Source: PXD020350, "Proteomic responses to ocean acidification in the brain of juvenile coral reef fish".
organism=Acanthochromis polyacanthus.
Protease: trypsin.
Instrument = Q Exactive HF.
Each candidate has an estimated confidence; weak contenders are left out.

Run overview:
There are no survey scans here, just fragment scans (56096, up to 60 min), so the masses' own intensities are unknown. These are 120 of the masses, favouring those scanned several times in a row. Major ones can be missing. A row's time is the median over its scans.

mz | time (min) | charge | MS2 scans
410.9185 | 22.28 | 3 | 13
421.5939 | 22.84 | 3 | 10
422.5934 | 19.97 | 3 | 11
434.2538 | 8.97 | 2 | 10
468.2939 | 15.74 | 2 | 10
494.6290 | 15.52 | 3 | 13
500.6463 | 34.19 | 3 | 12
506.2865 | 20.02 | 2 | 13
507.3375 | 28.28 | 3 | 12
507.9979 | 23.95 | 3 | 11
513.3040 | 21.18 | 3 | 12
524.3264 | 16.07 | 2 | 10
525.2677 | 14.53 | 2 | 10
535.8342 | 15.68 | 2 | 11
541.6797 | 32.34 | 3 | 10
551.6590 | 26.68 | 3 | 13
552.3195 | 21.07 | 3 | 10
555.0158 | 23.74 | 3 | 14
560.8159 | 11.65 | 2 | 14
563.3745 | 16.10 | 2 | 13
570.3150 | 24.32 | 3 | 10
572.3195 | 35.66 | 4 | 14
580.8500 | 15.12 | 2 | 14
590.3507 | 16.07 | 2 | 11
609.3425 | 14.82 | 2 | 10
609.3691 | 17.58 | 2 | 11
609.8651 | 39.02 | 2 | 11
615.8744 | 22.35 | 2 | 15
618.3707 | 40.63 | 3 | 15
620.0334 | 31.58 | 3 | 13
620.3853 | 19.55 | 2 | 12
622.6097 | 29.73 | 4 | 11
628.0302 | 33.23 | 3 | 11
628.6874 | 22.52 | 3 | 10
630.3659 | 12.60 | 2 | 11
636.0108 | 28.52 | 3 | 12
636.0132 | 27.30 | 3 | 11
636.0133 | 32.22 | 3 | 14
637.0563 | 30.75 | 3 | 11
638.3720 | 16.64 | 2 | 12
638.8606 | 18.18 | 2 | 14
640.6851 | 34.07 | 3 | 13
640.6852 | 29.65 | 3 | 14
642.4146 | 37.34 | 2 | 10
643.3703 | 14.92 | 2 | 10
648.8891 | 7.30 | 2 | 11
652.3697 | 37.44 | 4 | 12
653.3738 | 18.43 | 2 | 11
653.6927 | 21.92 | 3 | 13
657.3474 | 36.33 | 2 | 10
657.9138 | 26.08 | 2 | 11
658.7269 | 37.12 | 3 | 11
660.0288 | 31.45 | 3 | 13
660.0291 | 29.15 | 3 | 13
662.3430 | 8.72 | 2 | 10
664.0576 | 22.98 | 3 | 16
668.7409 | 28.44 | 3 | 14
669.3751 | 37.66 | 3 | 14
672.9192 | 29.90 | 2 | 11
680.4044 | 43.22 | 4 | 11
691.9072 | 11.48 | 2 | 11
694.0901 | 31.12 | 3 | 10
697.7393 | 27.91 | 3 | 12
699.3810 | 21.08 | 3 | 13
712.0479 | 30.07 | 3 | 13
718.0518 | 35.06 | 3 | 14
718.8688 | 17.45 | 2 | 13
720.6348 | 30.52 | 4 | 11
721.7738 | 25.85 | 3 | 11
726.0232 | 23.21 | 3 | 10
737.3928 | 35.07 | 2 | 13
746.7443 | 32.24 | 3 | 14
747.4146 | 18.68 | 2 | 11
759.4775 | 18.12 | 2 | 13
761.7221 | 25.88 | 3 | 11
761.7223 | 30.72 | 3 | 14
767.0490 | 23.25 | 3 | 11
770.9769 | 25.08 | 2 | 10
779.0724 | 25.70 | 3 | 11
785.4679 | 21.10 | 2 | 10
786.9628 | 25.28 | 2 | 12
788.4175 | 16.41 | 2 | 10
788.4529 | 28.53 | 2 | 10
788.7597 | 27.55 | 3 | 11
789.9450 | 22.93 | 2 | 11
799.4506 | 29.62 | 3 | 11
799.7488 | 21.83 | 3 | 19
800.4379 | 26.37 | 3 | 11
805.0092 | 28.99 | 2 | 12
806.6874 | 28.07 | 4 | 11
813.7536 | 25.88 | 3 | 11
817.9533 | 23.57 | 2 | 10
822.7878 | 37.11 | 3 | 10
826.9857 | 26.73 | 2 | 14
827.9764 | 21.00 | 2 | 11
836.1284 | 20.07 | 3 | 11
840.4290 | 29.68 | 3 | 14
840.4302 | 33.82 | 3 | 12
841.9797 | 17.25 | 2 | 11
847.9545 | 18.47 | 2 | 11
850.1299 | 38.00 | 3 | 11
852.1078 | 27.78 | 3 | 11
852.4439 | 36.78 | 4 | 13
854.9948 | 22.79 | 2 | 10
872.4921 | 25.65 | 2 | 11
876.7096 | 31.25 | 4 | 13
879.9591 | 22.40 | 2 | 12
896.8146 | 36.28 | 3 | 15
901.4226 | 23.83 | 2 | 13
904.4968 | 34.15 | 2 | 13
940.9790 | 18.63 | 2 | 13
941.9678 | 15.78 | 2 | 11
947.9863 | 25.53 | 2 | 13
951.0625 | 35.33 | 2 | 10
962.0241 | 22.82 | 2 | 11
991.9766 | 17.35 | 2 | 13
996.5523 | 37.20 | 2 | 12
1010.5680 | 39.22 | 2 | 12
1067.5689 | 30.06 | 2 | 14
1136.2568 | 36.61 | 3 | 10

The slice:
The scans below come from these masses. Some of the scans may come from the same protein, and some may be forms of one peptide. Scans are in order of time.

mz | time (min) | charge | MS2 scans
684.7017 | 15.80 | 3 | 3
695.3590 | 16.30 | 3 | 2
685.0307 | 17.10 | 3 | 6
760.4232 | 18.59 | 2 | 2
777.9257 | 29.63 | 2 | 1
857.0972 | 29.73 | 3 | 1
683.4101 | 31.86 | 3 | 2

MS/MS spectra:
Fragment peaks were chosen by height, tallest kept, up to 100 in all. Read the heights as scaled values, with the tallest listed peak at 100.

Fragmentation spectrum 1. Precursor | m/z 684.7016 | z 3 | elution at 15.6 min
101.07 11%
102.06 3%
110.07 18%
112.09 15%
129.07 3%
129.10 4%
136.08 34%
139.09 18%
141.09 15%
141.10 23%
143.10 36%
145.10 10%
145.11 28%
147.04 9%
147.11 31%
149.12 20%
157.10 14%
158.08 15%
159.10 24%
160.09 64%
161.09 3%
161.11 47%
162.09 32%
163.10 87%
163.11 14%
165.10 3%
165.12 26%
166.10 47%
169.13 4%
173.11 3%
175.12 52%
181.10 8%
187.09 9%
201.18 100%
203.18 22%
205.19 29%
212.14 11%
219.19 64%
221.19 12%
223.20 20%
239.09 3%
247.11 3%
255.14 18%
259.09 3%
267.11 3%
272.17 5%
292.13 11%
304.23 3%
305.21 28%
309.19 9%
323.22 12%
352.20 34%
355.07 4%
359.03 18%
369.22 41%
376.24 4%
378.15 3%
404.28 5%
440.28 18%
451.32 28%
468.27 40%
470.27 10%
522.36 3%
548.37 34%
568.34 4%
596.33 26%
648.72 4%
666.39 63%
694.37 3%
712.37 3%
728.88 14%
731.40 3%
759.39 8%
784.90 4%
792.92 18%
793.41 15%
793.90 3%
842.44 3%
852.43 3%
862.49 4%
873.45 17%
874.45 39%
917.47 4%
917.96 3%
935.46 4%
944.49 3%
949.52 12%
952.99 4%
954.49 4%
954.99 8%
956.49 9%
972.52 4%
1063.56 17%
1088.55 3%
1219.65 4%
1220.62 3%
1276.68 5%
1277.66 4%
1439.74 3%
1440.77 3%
What each peak is:
175.12 y1
272.17 y2
369.22 y3
470.27 y4
666.39 y6
728.88 y14++
792.92 y15++
468.27 b1
596.33 b2
759.39 b3
873.45 b5
972.52 b6
842.44 b13++
255.14 y2-NH3
352.20 y3-NH3
862.49 y8-NH3
949.52 y9-NH3
1063.56 y10-NH3
1219.65 y12-NH3
1276.68 y13-NH3
1439.74 y14-NH3
954.49 b6-H2O
440.28 a1
568.34 a2
731.40 a3
101.07 imm Q
112.09 imm R-NH3
136.08 imm Y
Top candidate: [+304.2054]-YQYGGVNSGRPVTPPR
Match confidence: confident, 99%
Other candidates: none in contention

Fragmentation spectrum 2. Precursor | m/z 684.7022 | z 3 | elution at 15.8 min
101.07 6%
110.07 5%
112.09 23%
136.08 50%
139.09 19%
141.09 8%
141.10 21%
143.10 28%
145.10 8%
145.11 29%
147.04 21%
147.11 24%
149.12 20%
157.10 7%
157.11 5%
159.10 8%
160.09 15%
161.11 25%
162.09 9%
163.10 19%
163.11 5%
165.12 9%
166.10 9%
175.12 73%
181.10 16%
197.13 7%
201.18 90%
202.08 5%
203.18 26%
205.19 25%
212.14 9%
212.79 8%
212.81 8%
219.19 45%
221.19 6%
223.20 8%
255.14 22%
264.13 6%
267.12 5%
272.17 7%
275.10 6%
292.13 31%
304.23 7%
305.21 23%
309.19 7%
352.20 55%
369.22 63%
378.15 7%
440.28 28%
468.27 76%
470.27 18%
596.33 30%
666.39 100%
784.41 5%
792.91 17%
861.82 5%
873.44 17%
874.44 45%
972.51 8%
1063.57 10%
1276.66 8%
Same precursor as scan 1 and at about the same time. Shared peaks include that scan's b5, b6, y1, y2, y3, y4, y6 and y15++.
What each peak is:
175.12 y1
272.17 y2
369.22 y3
470.27 y4
666.39 y6
792.91 y15++
468.27 b1
596.33 b2
873.44 b5
972.51 b6
157.11 y1-H2O
255.14 y2-NH3
352.20 y3-NH3
1063.57 y10-NH3
1276.66 y13-NH3
440.28 a1
157.10 int. GV
197.13 int. PV
202.08 int. NS
264.13 int. QY-CO
292.13 int. QY
101.07 imm Q
112.09 imm R-NH3
136.08 imm Y
Top candidate: [+304.2054]-YQYGGVNSGRPVTPPR
Match confidence: confident, 99%
Other candidates: none in contention

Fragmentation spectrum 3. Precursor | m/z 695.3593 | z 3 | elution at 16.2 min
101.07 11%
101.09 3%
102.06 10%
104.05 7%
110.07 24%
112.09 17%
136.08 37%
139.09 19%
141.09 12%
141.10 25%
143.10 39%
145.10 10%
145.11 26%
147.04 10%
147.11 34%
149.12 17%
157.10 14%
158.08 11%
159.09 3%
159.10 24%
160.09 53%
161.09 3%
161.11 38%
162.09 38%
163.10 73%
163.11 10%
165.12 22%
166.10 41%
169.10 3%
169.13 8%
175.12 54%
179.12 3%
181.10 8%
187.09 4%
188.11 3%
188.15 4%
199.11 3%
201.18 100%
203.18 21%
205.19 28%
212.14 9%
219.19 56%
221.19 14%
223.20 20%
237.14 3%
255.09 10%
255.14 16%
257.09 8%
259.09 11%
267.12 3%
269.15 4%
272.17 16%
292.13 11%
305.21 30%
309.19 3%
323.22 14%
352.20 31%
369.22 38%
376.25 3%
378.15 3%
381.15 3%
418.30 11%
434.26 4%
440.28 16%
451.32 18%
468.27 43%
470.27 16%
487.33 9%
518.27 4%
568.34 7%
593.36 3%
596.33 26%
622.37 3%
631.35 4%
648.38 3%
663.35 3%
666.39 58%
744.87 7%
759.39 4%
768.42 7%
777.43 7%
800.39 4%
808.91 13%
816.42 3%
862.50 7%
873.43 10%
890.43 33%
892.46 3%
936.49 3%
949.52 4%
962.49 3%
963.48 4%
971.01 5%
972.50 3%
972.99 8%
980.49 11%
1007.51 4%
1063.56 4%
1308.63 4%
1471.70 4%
What each peak is:
175.12 y1
272.17 y2
369.22 y3
470.27 y4
666.39 y6
663.35 y13++
744.87 y14++
808.91 y15++
468.27 b1
596.33 b2
759.39 b3
816.42 b4
873.43 b5
255.14 y2-NH3
352.20 y3-NH3
648.38 y6-H2O
862.50 y8-NH3
949.52 y9-NH3
1063.56 y10-NH3
1308.63 y13-NH3
1471.70 y14-NH3
800.39 y15-NH3++
440.28 a1
568.34 a2
101.07 imm Q
104.05 imm M
112.09 imm R-NH3
136.08 imm Y
305.21 tag ion
Top candidate: [+304.2054]-YQYGGMNSGRPVTPPR
Match confidence: confident, 99%
Other candidates: none in contention

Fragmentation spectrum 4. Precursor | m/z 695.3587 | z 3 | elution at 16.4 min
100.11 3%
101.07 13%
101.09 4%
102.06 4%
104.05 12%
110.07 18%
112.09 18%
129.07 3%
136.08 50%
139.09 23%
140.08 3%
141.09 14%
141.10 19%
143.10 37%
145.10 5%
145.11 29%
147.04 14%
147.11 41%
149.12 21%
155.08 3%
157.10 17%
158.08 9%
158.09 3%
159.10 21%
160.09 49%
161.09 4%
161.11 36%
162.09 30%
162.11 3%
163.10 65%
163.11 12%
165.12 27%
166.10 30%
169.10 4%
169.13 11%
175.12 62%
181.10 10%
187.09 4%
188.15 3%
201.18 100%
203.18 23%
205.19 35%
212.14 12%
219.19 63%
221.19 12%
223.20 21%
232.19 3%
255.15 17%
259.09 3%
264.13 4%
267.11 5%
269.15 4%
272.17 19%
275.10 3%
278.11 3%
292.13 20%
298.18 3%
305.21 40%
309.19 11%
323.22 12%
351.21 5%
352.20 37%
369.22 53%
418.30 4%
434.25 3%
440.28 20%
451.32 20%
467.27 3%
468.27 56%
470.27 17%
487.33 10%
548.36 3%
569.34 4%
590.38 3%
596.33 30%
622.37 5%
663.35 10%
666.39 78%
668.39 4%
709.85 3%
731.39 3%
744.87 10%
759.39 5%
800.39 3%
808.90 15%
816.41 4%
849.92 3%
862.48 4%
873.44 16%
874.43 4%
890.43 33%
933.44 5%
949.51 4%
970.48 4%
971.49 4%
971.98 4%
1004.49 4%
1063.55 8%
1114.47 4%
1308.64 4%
The same precursor as scan 3 and at about the same time. Recurring here: that scan's y1, y2, y3, y4, y6, y13++, y14++ and y15++.
What each peak is:
175.12 y1
272.17 y2
369.22 y3
470.27 y4
569.34 y5
666.39 y6
663.35 y13++
744.87 y14++
808.90 y15++
468.27 b1
596.33 b2
759.39 b3
816.41 b4
873.44 b5
1004.49 b6
709.85 b10++
158.09 y1-NH3
255.15 y2-NH3
351.21 y3-H2O
352.20 y3-NH3
862.48 y8-NH3
949.51 y9-NH3
1063.55 y10-NH3
1308.64 y13-NH3
800.39 y15-NH3++
849.92 b13-NH3++
440.28 a1
731.39 a3
278.11 int. YGG
298.18 int. PVT
101.07 imm Q
104.05 imm M
112.09 imm R-NH3
136.08 imm Y
Top candidate: [+304.2054]-YQYGGMNSGRPVTPPR
Match confidence: confident, 99%
Other candidates: none in contention

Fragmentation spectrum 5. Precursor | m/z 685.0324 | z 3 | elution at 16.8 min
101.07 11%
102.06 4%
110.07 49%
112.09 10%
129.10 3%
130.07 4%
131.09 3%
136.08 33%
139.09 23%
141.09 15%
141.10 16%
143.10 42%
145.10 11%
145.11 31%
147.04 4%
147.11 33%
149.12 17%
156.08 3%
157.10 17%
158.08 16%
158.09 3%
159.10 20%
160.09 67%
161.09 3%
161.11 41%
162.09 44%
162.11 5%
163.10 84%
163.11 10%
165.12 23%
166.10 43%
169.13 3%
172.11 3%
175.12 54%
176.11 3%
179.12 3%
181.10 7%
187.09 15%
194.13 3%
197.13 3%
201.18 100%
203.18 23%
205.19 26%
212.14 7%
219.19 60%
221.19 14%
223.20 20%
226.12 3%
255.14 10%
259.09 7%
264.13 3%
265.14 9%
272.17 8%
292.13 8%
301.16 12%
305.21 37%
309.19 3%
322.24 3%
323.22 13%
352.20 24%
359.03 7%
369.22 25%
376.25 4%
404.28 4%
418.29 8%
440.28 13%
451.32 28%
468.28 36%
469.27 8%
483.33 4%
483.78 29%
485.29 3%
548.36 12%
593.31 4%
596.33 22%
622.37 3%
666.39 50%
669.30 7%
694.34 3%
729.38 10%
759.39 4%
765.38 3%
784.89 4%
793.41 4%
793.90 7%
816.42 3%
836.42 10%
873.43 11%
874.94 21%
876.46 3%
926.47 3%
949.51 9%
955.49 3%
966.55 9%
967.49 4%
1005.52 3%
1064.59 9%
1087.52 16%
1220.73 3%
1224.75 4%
Relative to scan 2, the neutral mass is about 0.99 Da heavier. Shared peaks include that scan's b1, b2, b5, y1, y2, y3 and y6. Moved by the same mass, divided by the ion's charge: scan 2's y15++ to 793.41.
What each peak is:
175.12 y1
272.17 y2
369.22 y3
666.39 y6
966.55 y9
483.78 y9++
729.38 y14++
793.41 y15++
468.28 b1
596.33 b2
759.39 b3
816.42 b4
873.43 b5
1087.52 b7
694.34 b10++
158.09 y1-NH3
255.14 y2-NH3
352.20 y3-NH3
949.51 y9-NH3
784.89 y15-NH3++
955.49 b6-NH3
440.28 a1
301.16 int. SGR
101.07 imm Q
112.09 imm R-NH3
136.08 imm Y
793.90 y15++ isotope
Top candidate: [+304.2054]-YQYGGVN[+0.9840]SGRPVTPPR
Match confidence: confident, 99%
Other candidates: none in contention

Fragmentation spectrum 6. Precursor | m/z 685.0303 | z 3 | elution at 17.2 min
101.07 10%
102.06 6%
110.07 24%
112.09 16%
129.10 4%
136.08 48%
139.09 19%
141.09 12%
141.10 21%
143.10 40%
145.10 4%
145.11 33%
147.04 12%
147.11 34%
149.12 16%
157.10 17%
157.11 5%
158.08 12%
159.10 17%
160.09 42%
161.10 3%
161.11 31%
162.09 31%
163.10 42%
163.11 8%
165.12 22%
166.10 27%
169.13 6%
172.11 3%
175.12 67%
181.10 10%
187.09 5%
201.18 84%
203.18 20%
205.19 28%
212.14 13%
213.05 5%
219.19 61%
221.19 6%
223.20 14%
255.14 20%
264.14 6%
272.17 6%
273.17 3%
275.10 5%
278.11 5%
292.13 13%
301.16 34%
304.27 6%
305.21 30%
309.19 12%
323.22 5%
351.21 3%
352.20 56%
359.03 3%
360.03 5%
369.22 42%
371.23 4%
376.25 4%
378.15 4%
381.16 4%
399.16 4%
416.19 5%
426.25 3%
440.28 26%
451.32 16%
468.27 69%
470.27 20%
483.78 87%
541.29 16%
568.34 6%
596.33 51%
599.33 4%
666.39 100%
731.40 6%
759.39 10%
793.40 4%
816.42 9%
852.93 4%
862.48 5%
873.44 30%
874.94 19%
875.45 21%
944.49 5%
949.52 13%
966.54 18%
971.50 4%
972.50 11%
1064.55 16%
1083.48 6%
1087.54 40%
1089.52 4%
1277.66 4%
The same precursor as scan 5 and at about the same time. Recurring here: scan 5's b7, y1, y2, y3, y6, y9, y9++ and y15++.
What each peak is:
175.12 y1
272.17 y2
369.22 y3
470.27 y4
666.39 y6
966.54 y9
483.78 y9++
541.29 y10++
793.40 y15++
468.27 b1
596.33 b2
759.39 b3
816.42 b4
873.44 b5
972.50 b6
1087.54 b7
157.11 y1-H2O
255.14 y2-NH3
351.21 y3-H2O
352.20 y3-NH3
862.48 y8-NH3
949.52 y9-NH3
1064.55 y10-NH3
1277.66 y13-NH3
440.28 a1
568.34 a2
731.40 a3
129.10 int. GV-CO
157.10 int. GV
264.14 int. QY-CO
278.11 int. YGG
292.13 int. QY
301.16 int. SGR
416.19 int. N[+0.9840]SGR
101.07 imm Q
112.09 imm R-NH3
136.08 imm Y
Top candidate: [+304.2054]-YQYGGVN[+0.9840]SGRPVTPPR
Match confidence: confident, 99%
Other candidates: none in contention

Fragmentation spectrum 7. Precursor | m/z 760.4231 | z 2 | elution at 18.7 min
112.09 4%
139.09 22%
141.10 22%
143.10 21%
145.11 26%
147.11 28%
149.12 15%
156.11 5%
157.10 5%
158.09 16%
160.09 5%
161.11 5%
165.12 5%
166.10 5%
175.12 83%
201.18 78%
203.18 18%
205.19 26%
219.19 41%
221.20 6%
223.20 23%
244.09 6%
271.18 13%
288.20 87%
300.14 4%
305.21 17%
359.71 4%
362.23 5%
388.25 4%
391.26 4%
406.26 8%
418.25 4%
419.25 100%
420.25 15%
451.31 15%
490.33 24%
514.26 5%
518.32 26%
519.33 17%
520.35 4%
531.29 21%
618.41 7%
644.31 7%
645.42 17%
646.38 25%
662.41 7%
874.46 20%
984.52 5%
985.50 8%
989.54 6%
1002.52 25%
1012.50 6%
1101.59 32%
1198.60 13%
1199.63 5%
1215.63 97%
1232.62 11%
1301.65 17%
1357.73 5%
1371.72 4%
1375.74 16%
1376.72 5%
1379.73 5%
What each peak is:
175.12 y1
288.20 y2
531.29 y4
874.46 y7
1002.52 y8
1101.59 y9
419.25 b1
518.32 b2
646.38 b3
989.54 b6
1232.62 b8
158.09 y1-NH3
271.18 y2-NH3
514.26 y4-NH3
984.52 y8-H2O
985.50 y8-NH3
1215.63 b8-NH3
391.26 a1
490.33 a2
244.09 int. EN
112.09 imm R-NH3
305.21 tag ion
Top candidate: [+304.2054]-NVQLTENEIR
Match confidence: confident, 99%
Other candidates: none in contention

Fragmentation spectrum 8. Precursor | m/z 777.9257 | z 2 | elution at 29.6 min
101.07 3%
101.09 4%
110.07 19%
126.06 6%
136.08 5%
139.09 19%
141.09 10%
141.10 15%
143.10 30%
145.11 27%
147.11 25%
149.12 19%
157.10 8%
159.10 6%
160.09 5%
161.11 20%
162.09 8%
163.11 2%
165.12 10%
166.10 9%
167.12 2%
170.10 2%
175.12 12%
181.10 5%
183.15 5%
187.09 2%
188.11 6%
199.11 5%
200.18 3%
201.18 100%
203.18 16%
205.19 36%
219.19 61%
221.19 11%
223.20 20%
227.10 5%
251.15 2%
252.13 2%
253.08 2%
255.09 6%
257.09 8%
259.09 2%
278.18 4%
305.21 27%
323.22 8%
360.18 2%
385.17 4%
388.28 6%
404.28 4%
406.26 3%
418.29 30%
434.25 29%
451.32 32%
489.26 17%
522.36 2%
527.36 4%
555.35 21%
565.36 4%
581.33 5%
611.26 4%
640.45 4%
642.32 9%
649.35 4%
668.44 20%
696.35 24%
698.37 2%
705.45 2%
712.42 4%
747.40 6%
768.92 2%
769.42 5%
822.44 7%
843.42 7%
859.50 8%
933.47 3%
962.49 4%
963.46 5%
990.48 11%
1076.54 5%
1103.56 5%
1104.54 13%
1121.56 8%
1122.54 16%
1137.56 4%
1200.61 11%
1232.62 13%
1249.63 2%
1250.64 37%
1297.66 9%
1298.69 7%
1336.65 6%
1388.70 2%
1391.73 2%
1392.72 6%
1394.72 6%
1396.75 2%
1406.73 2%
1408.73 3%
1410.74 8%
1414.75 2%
What each peak is:
451.32 y1
565.36 y2
712.42 y3
859.50 y4
434.25 b1
581.33 b2
696.35 b3
843.42 b4
990.48 b5
1104.54 b6
1103.56 y6-H2O
406.26 a1
962.49 a5
1076.54 a6
768.92 precursor-H2O++
769.42 precursor-NH3++
305.21 tag ion
Top candidate: [+304.2054]-EFDFFNK[+304.2054]
Match confidence: fairly confident, 90%
Other candidates: none in contention

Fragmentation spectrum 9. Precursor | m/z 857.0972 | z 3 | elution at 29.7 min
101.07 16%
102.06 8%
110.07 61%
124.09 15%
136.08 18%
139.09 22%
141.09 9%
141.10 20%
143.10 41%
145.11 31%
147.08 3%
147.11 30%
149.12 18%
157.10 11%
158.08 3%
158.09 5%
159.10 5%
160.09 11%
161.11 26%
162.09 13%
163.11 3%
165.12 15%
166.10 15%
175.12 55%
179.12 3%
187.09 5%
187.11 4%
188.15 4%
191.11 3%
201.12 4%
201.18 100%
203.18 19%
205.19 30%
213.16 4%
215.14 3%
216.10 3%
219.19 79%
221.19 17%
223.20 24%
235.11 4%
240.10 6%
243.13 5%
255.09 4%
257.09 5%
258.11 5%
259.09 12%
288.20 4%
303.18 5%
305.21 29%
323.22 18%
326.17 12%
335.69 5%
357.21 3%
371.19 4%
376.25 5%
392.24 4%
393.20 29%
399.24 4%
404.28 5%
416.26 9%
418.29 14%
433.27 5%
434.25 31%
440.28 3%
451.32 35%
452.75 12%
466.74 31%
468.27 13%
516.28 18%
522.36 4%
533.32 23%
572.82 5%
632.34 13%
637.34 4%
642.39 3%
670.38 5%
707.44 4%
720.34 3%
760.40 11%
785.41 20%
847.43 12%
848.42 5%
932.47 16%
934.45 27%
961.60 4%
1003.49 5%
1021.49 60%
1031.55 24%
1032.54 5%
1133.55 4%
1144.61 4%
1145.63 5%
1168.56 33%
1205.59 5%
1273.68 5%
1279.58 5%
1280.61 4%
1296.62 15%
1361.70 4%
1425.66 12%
What each peak is:
175.12 y1
303.18 y2
416.26 y3
632.34 y5
760.40 y6
847.43 y7
934.45 y8
1021.49 y9
1168.56 y10
1296.62 y11
1425.66 y12
434.25 b1
533.32 b2
670.38 b3
335.69 b3++
785.41 b4
393.20 b4++
932.47 b5
466.74 b5++
1031.55 b6
516.28 b6++
1144.61 b7
572.82 b7++
1273.68 b8
637.34 b8++
158.09 y1-NH3
399.24 y3-NH3
1003.49 y9-H2O
1279.58 y11-NH3
642.39 a3
371.19 int. LEQ
101.07 imm Q
102.06 imm E
110.07 imm H
305.21 tag ion
Top candidate: [+304.2054]-EVHDFVLEQFSSSQSELQR
Match confidence: confident, 99%
Other candidates: none in contention

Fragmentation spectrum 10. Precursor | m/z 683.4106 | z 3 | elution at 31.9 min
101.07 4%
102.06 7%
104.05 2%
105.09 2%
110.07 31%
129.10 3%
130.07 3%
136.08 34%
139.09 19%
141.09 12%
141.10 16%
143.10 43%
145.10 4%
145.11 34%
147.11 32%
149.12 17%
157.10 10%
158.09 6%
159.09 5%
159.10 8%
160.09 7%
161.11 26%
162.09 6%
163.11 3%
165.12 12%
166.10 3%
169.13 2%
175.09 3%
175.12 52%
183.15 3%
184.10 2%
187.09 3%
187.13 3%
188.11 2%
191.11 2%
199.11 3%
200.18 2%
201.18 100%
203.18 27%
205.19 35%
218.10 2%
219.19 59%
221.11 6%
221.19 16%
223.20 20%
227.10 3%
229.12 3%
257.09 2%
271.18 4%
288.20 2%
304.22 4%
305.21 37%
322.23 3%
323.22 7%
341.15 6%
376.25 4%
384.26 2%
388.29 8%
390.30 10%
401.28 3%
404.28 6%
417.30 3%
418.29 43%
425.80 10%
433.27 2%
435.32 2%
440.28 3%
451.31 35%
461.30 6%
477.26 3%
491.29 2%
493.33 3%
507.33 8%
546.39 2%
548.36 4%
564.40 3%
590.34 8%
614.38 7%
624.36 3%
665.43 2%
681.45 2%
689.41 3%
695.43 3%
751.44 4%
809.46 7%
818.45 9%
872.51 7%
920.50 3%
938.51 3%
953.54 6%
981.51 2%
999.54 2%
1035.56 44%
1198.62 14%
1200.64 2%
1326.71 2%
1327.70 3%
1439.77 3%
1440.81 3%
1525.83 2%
What each peak is:
175.12 y1
288.20 y2
401.28 y3
548.36 y4
695.43 y5
809.46 y6
938.51 y7
1035.56 y8
1198.62 y9
418.29 b1
425.80 b2++
507.33 b3++
158.09 y1-NH3
271.18 y2-NH3
384.26 y3-NH3
920.50 y7-H2O
872.51 b9-NH3++
390.30 a1
341.15 int. PEN
102.06 imm E
136.08 imm Y
305.21 tag ion
Top candidate: [+304.2054]-IK[+304.2054]YPENFFLLR
Match confidence: confident, 99%
Other candidates: none in contention

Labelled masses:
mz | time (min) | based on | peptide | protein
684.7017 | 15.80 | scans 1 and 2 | [+304.2054]-YQYGGVNSGRPVTPPR | PPP1CB
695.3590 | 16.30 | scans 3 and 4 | [+304.2054]-YQYGGMNSGRPVTPPR | a variant or close relative of PPP1CB
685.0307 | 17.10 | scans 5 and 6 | [+304.2054]-YQYGGVN[+0.9840]SGRPVTPPR | PPP1CB
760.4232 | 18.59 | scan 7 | [+304.2054]-NVQLTENEIR | a variant or close relative of PPP1CB
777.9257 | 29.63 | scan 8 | [+304.2054]-EFDFFNK[+304.2054] | Phosphatidylinositol 4-kinase alpha (A0A3Q1G426)
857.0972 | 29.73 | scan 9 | [+304.2054]-EVHDFVLEQFSSSQSELQR | Phosphatidylinositol 4-kinase alpha (A0A3Q1G426)
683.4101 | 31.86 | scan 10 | [+304.2054]-IK[+304.2054]YPENFFLLR | PPP1CB

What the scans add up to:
- Scans 1, 2, 3, 4, 5, 6, 7 and 10: 4 peptides of Serine/threonine-protein phosphatase (PPP1CB, A0A3Q1FK26) or of its close relatives.
- Scans 8 and 9: 2 peptides of Phosphatidylinositol 4-kinase alpha (A0A3Q1G426). These scans cover residues 25-43 and 1352-1358 of its 1719 residues.